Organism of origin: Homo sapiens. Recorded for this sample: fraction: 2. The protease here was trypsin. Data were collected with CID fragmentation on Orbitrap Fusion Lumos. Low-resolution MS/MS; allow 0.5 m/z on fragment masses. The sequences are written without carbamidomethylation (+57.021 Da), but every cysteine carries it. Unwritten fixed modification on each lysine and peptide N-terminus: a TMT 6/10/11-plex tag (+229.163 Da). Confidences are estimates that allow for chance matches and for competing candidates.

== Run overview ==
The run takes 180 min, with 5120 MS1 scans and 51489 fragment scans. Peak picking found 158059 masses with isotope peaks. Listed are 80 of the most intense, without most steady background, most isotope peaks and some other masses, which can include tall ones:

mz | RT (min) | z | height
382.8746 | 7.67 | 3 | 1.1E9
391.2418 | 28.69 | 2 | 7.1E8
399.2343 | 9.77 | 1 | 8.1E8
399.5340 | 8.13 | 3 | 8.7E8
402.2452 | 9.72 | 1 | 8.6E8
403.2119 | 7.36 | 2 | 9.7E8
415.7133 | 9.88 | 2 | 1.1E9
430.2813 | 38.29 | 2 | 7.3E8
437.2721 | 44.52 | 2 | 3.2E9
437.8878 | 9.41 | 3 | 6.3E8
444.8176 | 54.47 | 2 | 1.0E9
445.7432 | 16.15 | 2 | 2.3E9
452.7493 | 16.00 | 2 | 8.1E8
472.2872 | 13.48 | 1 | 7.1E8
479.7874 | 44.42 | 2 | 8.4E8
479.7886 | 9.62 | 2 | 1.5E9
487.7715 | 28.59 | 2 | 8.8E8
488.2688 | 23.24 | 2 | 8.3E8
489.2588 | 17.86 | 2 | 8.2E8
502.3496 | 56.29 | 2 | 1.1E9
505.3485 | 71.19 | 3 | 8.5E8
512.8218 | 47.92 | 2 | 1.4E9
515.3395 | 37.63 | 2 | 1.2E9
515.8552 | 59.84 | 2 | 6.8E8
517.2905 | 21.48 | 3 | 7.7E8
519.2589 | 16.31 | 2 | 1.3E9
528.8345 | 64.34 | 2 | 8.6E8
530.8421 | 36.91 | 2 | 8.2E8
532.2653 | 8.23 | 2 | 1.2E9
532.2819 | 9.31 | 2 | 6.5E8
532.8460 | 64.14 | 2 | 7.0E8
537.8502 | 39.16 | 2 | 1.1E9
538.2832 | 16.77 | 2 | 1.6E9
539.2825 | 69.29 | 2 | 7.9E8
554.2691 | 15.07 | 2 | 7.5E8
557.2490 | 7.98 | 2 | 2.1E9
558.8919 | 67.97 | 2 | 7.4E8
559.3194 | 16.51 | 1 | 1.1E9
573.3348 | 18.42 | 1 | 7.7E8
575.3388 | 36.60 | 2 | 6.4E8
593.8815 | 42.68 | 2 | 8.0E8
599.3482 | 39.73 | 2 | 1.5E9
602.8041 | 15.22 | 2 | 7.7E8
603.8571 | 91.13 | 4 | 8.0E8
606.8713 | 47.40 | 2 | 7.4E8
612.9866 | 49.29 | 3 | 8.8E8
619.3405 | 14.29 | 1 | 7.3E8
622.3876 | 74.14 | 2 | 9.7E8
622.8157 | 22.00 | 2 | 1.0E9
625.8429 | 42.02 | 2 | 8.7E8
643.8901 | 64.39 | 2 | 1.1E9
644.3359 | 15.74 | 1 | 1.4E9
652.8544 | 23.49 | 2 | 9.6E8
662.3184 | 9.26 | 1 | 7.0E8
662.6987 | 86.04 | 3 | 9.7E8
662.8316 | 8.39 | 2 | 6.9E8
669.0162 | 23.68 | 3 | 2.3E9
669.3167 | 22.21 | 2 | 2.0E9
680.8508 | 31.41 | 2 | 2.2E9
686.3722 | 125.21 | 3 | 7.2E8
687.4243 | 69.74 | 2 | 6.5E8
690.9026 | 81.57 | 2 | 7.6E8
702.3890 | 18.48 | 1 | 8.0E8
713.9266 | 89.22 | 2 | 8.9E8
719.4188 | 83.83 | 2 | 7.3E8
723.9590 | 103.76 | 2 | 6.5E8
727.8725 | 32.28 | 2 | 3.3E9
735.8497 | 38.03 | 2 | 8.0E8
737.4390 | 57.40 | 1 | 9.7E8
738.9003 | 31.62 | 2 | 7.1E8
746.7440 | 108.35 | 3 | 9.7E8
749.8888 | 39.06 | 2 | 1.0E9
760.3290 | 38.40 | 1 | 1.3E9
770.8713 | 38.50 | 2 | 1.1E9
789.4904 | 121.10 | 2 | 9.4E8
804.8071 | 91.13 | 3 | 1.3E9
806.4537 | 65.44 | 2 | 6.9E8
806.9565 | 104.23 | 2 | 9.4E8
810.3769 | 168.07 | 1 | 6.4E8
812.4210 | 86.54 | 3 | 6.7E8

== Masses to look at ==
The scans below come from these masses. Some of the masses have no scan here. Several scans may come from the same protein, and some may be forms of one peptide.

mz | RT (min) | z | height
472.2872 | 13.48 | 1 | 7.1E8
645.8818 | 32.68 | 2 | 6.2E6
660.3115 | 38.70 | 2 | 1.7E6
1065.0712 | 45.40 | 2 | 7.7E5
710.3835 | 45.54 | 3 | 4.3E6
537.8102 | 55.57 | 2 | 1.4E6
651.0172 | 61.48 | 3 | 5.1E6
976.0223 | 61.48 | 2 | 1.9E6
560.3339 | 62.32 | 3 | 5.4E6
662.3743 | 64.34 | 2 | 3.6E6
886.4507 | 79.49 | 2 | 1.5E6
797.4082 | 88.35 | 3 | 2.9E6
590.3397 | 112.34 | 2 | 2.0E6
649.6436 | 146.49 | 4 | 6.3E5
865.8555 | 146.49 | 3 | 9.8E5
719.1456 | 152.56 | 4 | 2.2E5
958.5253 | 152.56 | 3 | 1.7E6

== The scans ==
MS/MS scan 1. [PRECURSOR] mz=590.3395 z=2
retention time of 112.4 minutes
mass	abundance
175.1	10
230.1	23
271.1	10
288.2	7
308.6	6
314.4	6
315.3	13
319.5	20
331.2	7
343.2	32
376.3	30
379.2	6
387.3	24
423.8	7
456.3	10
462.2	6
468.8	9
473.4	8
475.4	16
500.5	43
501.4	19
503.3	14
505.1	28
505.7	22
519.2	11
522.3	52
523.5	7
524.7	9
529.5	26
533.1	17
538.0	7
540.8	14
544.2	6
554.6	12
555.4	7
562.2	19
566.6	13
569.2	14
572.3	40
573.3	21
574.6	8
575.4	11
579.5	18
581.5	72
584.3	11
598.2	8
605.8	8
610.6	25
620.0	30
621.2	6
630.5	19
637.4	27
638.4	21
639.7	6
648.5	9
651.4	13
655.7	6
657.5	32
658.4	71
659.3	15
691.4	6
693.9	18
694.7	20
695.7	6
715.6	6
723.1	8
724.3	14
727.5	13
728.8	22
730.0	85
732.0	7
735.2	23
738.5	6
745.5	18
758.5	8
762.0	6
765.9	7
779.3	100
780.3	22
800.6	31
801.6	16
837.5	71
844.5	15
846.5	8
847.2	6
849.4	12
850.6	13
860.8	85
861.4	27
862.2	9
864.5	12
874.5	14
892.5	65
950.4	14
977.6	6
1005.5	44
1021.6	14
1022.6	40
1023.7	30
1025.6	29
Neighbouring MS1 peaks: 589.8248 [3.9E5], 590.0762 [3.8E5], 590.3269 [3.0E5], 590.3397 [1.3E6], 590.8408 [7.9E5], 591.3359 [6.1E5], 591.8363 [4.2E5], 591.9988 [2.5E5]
Suggested sequence: LWESFIR, very high, 98%
Interpreted peaks: y1 175.1; y2 288.2; a1 315.3; b1 343.2; y4 522.3; y4 isotope 523.5; b2 529.5; precursor-H2O^2+ 581.5; a3 630.5; y5 651.4; b3 658.4; b3 isotope 659.3; b4 745.5; y6 837.5; a5 864.5; b5-H2O 874.5; b5 892.5; a6 977.6; b6 1005.5

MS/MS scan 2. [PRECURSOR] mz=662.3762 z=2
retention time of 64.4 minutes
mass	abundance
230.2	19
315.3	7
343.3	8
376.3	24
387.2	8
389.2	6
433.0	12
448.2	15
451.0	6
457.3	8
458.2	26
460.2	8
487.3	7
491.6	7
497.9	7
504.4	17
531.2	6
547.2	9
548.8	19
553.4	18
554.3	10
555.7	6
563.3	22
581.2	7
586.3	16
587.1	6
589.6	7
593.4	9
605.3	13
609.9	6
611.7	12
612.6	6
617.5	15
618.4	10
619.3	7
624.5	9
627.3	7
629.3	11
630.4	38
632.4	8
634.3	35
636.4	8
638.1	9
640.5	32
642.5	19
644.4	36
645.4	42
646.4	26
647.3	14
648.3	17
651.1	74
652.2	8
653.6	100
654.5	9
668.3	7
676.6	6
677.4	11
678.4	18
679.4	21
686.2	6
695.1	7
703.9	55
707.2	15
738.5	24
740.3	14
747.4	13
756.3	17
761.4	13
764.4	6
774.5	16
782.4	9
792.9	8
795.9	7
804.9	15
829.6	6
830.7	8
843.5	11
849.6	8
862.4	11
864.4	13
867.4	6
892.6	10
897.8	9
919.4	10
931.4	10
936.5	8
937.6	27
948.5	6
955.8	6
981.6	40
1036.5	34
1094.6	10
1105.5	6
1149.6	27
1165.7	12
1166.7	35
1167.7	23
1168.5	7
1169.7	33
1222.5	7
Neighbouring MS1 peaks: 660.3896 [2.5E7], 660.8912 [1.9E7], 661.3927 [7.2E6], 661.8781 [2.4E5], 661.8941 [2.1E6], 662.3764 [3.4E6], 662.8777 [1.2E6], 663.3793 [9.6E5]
Suggested sequence: LNESTYVLR, very high, 99%
Interpreted peaks: a1 315.3; b1 343.3; y3 387.2; b2 457.3; b3 586.3; y5 651.1; y5 isotope 652.2; precursor-H2O^2+ 653.6; y6 738.5; b5-H2O 756.3; b5 774.5; y7 867.4; b6-H2O 919.4; b6 937.6; y8 981.6; b7 1036.5; b8 1149.6

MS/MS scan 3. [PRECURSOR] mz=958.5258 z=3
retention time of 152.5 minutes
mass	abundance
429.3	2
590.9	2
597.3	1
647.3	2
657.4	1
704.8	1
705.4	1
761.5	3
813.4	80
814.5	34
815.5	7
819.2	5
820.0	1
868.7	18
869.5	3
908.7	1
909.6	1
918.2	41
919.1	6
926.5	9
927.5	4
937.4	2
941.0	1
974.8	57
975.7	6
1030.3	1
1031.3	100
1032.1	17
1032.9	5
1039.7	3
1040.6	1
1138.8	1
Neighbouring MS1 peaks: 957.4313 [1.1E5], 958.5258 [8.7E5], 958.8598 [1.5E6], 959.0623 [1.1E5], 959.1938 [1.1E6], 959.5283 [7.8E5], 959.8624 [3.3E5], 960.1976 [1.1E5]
Suggested sequence: QAPASPQEAALDLDVVLIPPPEAFR, high, 90%
Interpreted peaks: b2 429.3; b13^2+ 761.5; y7 813.4; y7 isotope 814.5; b14^2+ 819.2; b15^2+ 868.7; b16^2+ 918.2; y8 926.5; y8 isotope 927.5; b17^2+ 974.8; b18^2+ 1031.3; y9 1039.7; y9 isotope 1040.6

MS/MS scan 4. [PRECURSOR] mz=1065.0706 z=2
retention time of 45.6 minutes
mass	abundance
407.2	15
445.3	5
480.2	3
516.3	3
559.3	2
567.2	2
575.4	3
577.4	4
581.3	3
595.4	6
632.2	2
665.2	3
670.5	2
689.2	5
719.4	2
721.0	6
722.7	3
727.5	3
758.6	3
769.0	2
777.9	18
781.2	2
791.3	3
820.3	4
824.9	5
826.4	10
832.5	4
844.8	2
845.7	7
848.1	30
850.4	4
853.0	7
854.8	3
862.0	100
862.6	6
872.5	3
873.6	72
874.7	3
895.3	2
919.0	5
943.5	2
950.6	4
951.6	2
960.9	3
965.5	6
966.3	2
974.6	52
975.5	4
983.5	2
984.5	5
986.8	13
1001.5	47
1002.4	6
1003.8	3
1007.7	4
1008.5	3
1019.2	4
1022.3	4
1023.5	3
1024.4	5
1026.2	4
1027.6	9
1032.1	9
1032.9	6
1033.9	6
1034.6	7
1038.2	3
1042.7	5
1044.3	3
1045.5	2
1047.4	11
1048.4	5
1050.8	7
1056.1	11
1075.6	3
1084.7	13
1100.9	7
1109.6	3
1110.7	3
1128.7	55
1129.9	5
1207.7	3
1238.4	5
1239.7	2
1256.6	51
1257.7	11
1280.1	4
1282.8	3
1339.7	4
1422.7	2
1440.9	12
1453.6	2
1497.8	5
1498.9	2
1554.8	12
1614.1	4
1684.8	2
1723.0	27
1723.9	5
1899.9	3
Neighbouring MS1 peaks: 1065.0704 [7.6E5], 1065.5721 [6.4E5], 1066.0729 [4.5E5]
Suggested sequence: SQAKPGTPGGTGGPAPQY, very high, 99%
Interpreted peaks: y3 407.2; b2 445.3; b3 516.3; y5 575.4; y7 689.2; b13^2+ 777.9; b14^2+ 826.4; a4 845.7; b15^2+ 862.0; b4 873.6; b4 isotope 874.7; b17^2+ 974.6; y11-H2O 983.5; y11-NH3 984.5; y11 1001.5; y11 isotope 1002.4; b6 1027.6; precursor-H2O^2+ 1056.1; b7-H2O 1110.7; b7 1128.7; b7 isotope 1129.9; b8-H2O 1207.7; y14 1256.6; y14 isotope 1257.7; b9 1282.8; b10 1339.7; b11 1440.9; b12 1497.8; b12 isotope 1498.9; b13 1554.8; b15 1723.0; b15 isotope 1723.9

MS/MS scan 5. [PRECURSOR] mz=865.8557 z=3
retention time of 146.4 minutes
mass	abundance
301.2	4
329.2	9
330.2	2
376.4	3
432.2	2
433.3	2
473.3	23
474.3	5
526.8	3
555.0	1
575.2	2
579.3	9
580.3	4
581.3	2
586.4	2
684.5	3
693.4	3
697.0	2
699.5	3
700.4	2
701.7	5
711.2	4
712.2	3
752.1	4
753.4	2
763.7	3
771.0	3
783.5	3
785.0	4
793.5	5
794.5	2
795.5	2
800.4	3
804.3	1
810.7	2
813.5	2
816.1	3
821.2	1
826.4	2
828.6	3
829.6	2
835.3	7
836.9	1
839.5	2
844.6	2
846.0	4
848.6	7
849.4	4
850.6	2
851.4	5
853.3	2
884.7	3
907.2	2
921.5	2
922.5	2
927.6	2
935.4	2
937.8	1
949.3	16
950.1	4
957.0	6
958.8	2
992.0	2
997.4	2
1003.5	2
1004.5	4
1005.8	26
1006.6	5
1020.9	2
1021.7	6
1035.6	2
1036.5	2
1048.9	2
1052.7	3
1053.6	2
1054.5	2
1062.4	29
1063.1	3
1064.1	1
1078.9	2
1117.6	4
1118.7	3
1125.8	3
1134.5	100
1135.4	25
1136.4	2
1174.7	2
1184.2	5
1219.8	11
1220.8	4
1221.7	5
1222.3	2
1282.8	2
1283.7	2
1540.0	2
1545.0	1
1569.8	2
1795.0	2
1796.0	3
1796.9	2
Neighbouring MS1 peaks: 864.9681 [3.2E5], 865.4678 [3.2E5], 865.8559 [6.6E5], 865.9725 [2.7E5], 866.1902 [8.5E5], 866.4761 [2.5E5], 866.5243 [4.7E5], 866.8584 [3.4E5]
Suggested sequence: VPEEVLRPGTLFTVELLPK, very high, 99%
Interpreted peaks: a1 301.2; b1 329.2; y1 376.4; y2 473.3; y2 isotope 474.3; b7^2+ 526.8; y8-H2O^2+ 579.3; y3 586.4; b4 684.5; y4 699.5; b11^2+ 711.2; b5 783.5; y5 828.6; y5 isotope 829.6; b13^2+ 835.3; b14^2+ 884.7; y6 927.6; b15^2+ 949.3; b16^2+ 1005.8; b7 1052.7; b7 isotope 1053.6; b17^2+ 1062.4; y18^2+ 1134.5

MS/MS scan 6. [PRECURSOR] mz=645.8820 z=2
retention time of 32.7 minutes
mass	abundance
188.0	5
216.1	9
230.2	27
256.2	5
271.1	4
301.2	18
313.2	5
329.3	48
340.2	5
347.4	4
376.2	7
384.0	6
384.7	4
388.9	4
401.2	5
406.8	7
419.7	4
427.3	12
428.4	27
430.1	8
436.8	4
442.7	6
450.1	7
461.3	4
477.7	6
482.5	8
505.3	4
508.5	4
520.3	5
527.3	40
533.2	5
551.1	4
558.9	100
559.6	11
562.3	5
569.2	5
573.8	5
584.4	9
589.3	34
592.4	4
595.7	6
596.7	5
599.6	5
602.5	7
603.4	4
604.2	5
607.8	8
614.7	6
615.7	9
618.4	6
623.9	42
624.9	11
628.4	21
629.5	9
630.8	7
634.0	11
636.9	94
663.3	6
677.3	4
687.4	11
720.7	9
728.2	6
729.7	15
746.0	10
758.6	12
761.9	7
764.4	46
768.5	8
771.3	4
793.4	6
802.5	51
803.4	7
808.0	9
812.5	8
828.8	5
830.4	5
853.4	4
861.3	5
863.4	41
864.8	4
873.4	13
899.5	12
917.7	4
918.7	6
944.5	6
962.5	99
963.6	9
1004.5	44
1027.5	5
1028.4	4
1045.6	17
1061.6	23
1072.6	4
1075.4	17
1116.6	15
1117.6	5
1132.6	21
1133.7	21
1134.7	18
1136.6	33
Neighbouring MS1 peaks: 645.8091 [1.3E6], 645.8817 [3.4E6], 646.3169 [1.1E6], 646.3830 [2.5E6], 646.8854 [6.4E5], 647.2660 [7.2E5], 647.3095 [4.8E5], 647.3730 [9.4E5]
Suggested sequence: VVVTTTSQAR, very high, 99%
Interpreted peaks: a1 301.2; b1 329.3; b2 428.4; y4 461.3; b3 527.3; y5 562.3; b4 628.4; b4 isotope 629.5; precursor-H2O^2+ 636.9; y6 663.3; y7 764.4; b6-H2O 812.5; b6 830.4; y8 863.4; b7-H2O 899.5; b7 917.7; y9-H2O 944.5; y9 962.5; y9 isotope 963.6; b8-H2O 1027.5; b8-H2O isotope 1028.4; b8 1045.6; b9 1116.6; b9 isotope 1117.6

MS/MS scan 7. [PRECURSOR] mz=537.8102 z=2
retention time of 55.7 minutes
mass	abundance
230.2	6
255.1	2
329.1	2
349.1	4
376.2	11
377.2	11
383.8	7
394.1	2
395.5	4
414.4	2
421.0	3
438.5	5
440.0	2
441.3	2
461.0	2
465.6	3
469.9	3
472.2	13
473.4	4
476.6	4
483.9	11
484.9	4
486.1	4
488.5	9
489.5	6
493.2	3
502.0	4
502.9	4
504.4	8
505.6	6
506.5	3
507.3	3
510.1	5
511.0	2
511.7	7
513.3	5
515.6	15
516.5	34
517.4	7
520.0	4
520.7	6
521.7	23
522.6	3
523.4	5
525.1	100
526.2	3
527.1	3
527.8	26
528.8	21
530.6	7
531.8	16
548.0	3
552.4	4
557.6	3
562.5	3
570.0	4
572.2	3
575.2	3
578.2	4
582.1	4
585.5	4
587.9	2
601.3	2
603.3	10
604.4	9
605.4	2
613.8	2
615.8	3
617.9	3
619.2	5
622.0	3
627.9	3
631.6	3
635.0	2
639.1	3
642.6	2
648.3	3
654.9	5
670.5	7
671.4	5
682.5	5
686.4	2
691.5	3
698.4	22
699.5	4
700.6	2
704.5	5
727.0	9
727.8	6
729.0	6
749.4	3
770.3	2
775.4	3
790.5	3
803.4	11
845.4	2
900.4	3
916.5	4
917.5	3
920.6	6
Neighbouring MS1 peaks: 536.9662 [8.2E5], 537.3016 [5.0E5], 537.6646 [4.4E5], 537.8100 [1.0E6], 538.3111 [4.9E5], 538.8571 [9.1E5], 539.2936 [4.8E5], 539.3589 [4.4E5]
Suggested sequence: FPETVPR, moderate, 80%
Interpreted peaks: y2-NH3 255.1; b1 377.2; y4 472.2; y4 isotope 473.4; y5 601.3; b3 603.3; b4-H2O 686.4; y6 698.4; y6 isotope 699.5; b5 803.4; b6 900.4

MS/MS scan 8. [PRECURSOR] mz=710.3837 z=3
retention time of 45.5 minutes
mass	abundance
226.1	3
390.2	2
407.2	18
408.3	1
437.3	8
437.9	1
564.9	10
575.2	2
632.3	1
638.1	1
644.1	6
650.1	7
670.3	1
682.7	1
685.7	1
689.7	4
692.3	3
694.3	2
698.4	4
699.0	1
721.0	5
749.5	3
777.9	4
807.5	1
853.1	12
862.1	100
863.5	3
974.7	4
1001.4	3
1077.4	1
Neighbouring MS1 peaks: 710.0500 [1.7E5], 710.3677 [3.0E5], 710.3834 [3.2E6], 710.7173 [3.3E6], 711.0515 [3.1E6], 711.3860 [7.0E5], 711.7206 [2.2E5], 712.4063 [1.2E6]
Same neutral mass as scan 4, at another charge and at about the same time. Recurring here: scan 4's b13^2+, b15^2+, b17^2+, y3, y5 and y11.
Suggested sequence: SQAKPGTPGGTGGPAPQY, very high, 99%
Interpreted peaks: y3 407.2; y3 isotope 408.3; b4^2+ 437.3; b7^2+ 564.9; y5 575.2; y6 632.3; b11^2+ 721.0; b12^2+ 749.5; b13^2+ 777.9; b15-H2O^2+ 853.1; b15^2+ 862.1; b17^2+ 974.7; y11 1001.4

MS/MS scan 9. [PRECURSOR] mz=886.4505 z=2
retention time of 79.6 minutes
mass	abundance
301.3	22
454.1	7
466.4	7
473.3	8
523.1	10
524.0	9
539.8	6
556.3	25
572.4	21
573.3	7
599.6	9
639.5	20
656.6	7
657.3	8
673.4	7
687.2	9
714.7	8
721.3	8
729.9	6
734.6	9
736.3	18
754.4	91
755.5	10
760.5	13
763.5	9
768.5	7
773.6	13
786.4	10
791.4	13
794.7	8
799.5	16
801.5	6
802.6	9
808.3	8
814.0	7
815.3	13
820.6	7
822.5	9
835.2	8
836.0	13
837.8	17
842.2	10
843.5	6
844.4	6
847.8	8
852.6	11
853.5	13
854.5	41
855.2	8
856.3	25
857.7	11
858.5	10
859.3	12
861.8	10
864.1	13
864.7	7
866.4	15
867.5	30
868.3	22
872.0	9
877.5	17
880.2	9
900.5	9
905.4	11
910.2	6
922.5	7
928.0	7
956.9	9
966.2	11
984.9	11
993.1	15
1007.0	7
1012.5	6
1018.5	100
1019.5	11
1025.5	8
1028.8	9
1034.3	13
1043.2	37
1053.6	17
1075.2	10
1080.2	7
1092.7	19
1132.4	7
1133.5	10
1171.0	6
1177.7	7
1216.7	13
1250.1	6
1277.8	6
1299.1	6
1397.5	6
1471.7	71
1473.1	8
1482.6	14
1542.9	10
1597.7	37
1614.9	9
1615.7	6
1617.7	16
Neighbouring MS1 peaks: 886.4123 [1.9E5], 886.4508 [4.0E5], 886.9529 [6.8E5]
Suggested sequence: APIQDIWYHEDR, very high, 99%
Interpreted peaks: b1 301.3; y4 556.3; b4 639.5; b5 754.4; b5 isotope 755.5; b11^2+ 799.5; b6 867.5; precursor-H2O^2+ 877.5; y6 905.4; y7 1018.5; y7 isotope 1019.5; b7 1053.6; y8 1133.5; b8 1216.7; y11 1471.7; b10 1482.6; b11 1597.7

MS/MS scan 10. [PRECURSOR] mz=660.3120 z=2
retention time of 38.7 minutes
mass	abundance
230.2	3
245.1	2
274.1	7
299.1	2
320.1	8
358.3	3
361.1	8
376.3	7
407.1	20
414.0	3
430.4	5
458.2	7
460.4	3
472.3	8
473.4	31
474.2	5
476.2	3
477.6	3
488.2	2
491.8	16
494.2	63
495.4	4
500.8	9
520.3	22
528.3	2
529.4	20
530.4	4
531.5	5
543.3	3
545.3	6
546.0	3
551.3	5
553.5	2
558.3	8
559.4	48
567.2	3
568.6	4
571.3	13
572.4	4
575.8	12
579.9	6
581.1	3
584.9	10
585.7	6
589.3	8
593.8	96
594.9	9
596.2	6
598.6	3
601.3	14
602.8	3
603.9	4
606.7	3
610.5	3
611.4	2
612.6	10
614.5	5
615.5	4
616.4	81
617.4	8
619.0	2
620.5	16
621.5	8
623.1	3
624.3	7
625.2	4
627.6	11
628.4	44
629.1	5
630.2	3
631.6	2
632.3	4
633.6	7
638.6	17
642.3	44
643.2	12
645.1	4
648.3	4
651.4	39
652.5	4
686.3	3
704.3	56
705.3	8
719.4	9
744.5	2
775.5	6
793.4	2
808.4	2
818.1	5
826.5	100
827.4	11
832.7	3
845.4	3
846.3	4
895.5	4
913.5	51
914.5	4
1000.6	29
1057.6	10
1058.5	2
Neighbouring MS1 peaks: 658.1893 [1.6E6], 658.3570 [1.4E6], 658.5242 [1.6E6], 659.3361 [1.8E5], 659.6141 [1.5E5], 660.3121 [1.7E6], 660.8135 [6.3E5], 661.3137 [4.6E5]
Suggested sequence: AEDAPLSSGED, very high, 99%
Interpreted peaks: y2-H2O 245.1; y3 320.1; y4 407.1; b2 430.4; y5-H2O 476.2; y5 494.2; b3 545.3; y6-H2O 589.3; b4 616.4; b4 isotope 617.4; precursor-H2O^2+ 651.4; y7-H2O 686.3; y7 704.3; y7 isotope 705.3; y8 775.5; b6-H2O 808.4; b6 826.5; b6 isotope 827.4; b7-H2O 895.5; b7 913.5; b7 isotope 914.5; b8 1000.6; b9 1057.6; b9 isotope 1058.5

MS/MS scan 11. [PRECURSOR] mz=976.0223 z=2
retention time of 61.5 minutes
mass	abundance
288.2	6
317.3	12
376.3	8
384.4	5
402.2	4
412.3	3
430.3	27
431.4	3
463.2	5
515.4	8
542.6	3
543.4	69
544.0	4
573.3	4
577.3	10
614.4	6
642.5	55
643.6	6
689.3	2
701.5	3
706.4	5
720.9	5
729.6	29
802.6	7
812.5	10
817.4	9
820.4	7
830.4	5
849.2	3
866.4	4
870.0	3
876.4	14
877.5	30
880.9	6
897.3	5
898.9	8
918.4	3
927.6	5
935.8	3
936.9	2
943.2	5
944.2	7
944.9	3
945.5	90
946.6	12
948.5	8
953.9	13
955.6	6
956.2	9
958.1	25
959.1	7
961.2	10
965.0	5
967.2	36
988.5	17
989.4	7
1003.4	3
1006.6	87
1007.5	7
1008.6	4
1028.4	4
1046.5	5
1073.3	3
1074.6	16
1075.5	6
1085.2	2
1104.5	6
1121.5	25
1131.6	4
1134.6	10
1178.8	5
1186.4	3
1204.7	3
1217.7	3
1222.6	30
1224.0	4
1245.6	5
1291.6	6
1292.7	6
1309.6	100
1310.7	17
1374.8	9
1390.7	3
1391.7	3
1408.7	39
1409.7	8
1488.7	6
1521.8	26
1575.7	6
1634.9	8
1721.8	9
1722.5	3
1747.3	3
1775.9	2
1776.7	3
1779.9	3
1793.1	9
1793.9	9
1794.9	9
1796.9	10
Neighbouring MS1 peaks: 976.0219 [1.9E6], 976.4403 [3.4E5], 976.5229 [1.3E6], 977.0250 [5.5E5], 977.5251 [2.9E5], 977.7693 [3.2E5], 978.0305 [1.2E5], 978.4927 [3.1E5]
Suggested sequence: SLLVSTDEGNENSK, very high, 99%
Interpreted peaks: b1 317.3; y1 376.3; b2-H2O 412.3; b2 430.3; b2 isotope 431.4; y2 463.2; a3 515.4; b3 543.4; y3 577.3; b4 642.5; b4 isotope 643.6; a5 701.5; y4 706.4; b5 729.6; a6 802.6; b6-H2O 812.5; y5 820.4; b6 830.4; y6 877.5; b7-H2O 927.6; b7 945.5; b7 isotope 946.6; precursor-H2O^2+ 967.2; y7-H2O 988.5; y7 1006.6; y7 isotope 1007.5; b8 1074.6; b8 isotope 1075.5; y8-NH3 1104.5; y8 1121.5; b9 1131.6; a10 1217.7; y9 1222.6; b10 1245.6; y10-H2O 1291.6; y10 1309.6; y10 isotope 1310.7; b11 1374.8; y11-H2O 1390.7; y11 1408.7; y11 isotope 1409.7; b12 1488.7; y12 1521.8; b13 1575.7; y13 1634.9

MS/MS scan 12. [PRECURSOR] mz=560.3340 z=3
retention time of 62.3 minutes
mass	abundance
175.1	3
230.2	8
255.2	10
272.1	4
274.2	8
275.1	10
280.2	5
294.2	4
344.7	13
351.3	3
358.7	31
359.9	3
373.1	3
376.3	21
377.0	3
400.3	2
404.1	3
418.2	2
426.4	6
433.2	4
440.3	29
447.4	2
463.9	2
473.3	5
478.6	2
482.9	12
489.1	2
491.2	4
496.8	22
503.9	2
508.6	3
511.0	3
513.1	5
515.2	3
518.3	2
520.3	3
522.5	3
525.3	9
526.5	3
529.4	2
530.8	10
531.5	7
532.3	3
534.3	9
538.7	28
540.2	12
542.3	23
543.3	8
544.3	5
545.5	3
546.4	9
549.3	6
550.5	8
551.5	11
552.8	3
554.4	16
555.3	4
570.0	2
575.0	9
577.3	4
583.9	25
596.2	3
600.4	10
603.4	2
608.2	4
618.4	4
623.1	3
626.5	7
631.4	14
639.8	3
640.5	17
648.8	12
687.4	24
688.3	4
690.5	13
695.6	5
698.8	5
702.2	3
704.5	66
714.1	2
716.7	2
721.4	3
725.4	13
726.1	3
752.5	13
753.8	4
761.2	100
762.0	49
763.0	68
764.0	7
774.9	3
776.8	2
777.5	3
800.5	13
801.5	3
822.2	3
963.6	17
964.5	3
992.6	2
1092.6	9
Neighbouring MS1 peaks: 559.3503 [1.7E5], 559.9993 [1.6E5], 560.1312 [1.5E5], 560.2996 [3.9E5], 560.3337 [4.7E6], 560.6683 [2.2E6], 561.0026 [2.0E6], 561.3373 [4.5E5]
Suggested sequence: KEYLSSLQPR, very high, 99%
Interpreted peaks: y1 175.1; y2-NH3 255.2; y2 272.1; b2^2+ 358.7; y3 400.3; b3^2+ 440.3; b4^2+ 496.8; b5^2+ 540.2; precursor-H2O^3+ 554.4; b6-H2O^2+ 575.0; b6^2+ 583.9; y5 600.4; b7-H2O^2+ 631.4; b7^2+ 640.5; y6 687.4; y6 isotope 688.3; b8^2+ 704.5; y7 800.5; y7 isotope 801.5; y8 963.6; y8 isotope 964.5; b4 992.6; y9 1092.6

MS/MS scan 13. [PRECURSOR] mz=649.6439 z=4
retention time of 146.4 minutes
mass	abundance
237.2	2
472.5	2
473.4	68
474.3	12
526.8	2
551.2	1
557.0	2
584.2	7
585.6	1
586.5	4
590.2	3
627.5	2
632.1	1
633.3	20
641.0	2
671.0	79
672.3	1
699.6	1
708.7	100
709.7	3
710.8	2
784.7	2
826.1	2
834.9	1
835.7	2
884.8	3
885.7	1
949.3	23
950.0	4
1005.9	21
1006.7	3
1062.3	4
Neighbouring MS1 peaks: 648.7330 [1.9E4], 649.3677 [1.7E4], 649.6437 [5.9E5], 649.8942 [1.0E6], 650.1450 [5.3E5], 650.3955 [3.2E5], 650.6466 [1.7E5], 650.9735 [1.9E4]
The same neutral mass as scan 5, at another charge and at about the same time. The peaks in common include that scan's b14^2+, b15^2+, b16^2+, b17^2+, y2 and y3.
Suggested sequence: VPEEVLRPGTLFTVELLPK, high, 90%
Interpreted peaks: y2 473.4; y2 isotope 474.3; y3 586.5; b12^2+ 784.7; b13-H2O^2+ 826.1; b14^2+ 884.8; b15^2+ 949.3; b16^2+ 1005.9; b17^2+ 1062.3

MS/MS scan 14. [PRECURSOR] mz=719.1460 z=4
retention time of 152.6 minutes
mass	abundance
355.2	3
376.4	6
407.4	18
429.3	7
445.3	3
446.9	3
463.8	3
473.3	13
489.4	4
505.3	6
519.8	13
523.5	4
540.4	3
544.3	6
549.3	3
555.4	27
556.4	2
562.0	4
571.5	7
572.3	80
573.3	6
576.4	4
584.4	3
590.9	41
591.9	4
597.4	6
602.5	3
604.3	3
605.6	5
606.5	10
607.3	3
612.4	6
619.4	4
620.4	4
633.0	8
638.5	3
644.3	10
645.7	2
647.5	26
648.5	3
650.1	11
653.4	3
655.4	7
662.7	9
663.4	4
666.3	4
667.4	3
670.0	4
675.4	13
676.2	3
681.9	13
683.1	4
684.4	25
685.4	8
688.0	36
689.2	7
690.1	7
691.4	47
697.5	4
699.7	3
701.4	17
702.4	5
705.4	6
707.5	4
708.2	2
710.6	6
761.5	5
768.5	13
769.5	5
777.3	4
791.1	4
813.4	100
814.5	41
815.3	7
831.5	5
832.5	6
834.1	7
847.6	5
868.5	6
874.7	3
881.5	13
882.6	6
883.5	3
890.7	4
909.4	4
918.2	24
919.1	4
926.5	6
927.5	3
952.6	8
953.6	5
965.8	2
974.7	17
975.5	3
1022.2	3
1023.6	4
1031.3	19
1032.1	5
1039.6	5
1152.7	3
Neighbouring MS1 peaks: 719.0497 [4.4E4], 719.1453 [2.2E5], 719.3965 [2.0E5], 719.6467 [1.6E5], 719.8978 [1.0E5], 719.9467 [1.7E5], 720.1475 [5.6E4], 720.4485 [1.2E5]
Same neutral mass as scan 3, at another charge and at about the same time. Recurring here: that scan's b2, b16^2+, b17^2+, b18^2+, y7, y8 and y9.
Suggested sequence: QAPASPQEAALDLDVVLIPPPEAFR, very high, 99%
Interpreted peaks: y7^2+ 407.4; b2 429.3; b9^2+ 555.4; b10^2+ 590.9; b4 597.4; b11^2+ 647.5; b5 684.4; b5 isotope 685.4; y7 813.4; y7 isotope 814.5; a7 881.5; b16^2+ 918.2; y8 926.5; y8 isotope 927.5; b17^2+ 974.7; b18^2+ 1031.3; y9 1039.6

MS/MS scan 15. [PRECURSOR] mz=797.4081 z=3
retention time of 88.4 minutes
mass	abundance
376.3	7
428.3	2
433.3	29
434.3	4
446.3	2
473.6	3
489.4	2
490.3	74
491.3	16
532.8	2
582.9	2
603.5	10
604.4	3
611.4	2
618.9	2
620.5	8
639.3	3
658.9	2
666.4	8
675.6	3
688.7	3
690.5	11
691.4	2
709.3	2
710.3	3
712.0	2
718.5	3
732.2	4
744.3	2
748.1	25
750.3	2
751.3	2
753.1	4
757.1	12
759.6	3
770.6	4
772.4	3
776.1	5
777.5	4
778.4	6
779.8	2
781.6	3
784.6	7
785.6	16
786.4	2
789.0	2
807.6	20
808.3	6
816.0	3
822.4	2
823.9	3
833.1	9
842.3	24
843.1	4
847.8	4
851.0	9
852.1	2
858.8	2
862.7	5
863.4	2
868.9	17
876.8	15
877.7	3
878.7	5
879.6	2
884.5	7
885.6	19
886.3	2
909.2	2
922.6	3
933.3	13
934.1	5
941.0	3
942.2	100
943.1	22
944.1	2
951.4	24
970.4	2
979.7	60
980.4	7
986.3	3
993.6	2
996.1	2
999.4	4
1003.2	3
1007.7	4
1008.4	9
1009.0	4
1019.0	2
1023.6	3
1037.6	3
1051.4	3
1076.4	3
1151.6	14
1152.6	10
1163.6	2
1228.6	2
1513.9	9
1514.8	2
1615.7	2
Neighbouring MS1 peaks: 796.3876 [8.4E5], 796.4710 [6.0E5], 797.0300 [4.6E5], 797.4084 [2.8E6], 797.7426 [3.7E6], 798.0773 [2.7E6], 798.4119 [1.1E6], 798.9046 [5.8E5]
Suggested sequence: FLEENSSDPTYTSSLGGK, very high, 99%
Interpreted peaks: y1 376.3; y2 433.3; y2 isotope 434.3; y3 or b2 490.3; y4 603.5; y4 isotope 604.4; y10^2+ 620.5; y5 690.5; y5 isotope 691.4; b11-H2O^2+ 748.1; b11^2+ 757.1; y6 777.5; b12^2+ 807.6; b13-H2O^2+ or b13-NH3^2+ 842.3; b13^2+ 851.0; b14-H2O^2+ 885.6; b15-H2O^2+ or y16-H2O^2+ 942.2; y16^2+ or b15^2+ 951.4; b16^2+ 979.7; b17^2+ or a7 1008.4; y8-H2O 1023.6; b8 1151.6; b8 isotope 1152.6

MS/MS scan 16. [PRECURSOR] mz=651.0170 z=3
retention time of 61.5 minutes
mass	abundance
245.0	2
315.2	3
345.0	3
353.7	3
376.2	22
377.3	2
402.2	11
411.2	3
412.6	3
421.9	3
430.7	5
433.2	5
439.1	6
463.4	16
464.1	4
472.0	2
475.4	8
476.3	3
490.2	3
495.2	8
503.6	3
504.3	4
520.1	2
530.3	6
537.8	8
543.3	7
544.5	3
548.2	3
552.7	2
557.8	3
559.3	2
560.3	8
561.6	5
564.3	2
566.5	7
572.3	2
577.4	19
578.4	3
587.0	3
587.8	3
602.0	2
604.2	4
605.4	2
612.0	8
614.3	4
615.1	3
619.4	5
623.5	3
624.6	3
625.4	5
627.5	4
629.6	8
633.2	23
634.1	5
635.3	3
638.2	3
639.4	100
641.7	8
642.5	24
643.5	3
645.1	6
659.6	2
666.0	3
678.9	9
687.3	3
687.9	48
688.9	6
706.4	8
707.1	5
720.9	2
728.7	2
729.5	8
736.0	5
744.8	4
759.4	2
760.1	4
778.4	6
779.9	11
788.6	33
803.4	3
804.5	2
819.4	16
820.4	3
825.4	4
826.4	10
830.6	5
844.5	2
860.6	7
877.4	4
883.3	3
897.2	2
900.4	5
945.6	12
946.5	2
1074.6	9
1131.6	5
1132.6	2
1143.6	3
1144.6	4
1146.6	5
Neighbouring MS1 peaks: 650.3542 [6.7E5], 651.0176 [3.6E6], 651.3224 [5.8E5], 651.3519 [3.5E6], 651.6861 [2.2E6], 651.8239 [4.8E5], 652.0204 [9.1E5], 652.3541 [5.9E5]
Same neutral mass as scan 11, in a different charge state and at about the same time. Shared peaks include scan 11's b7, b8, b9, y1, y2, y3, y4 and y6.
Suggested sequence: SLLVSTDEGNENSK, very high, 99%
Interpreted peaks: y1 376.2; y1 isotope 377.3; a2 402.2; y2 463.4; b3 543.3; b3 isotope 544.5; y3-H2O 559.3; y3-NH3 560.3; y3 577.4; y3 isotope 578.4; y9^2+ 612.0; b4 642.5; b4 isotope 643.5; b11-H2O^2+ 678.9; b11^2+ 687.9; y4 706.4; b5 729.5; b13^2+ 788.6; b6 830.6; y6 877.4; b7 945.6; b7 isotope 946.5; b8 1074.6; b9 1131.6; b9 isotope 1132.6

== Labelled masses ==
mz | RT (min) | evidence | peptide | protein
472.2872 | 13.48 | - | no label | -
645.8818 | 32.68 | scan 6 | VVVTTTSQAR | HELZ2
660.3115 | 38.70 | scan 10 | AEDAPLSSGED | SARG
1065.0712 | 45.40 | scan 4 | SQAKPGTPGGTGGPAPQY | EPHB4
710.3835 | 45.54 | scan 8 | SQAKPGTPGGTGGPAPQY | EPHB4
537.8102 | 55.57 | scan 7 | FPETVPR (uncertain) | EPHB4, if the peptide is right
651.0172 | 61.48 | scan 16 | SLLVSTDEGNENSK | HELZ2
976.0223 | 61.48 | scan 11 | SLLVSTDEGNENSK | HELZ2
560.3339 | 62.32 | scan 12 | KEYLSSLQPR | THOC5
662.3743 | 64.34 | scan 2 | LNESTYVLR | HELZ2
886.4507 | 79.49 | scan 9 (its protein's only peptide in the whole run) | APIQDIWYHEDR | MRPS23 (rests on one peptide)
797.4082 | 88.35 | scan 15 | FLEENSSDPTYTSSLGGK | EPHB4
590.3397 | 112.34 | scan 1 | LWESFIR | HELZ2
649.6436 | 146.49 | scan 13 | VPEEVLRPGTLFTVELLPK | HELZ2
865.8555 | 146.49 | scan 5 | VPEEVLRPGTLFTVELLPK | HELZ2
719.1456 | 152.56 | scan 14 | QAPASPQEAALDLDVVLIPPPEAFR | SARG
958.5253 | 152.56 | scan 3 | QAPASPQEAALDLDVVLIPPPEAFR | SARG

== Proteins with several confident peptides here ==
- Scans 1, 2, 5, 6, 11, 13 and 16: 5 peptides of 3'-5' exoribonuclease HELZ2 (HELZ2, Q9BYK8). These scans cover residues 41-49, 890-899, 1174-1180, 2325-2343 and 2725-2738 of its 2896 residues.
- Scans 3, 10 and 14: 2 peptides of Specifically androgen-regulated gene protein (SARG, Q9BW04). These scans cover residues 181-205 and 275-285 of its 601 residues.
- Scans 4, 8 and 15: 2 peptides of Ephrin type-B receptor 4 (EPHB4, P54760). These scans cover residues 764-781 and 970-987 of its 987 residues. Scan 7 may belong here too.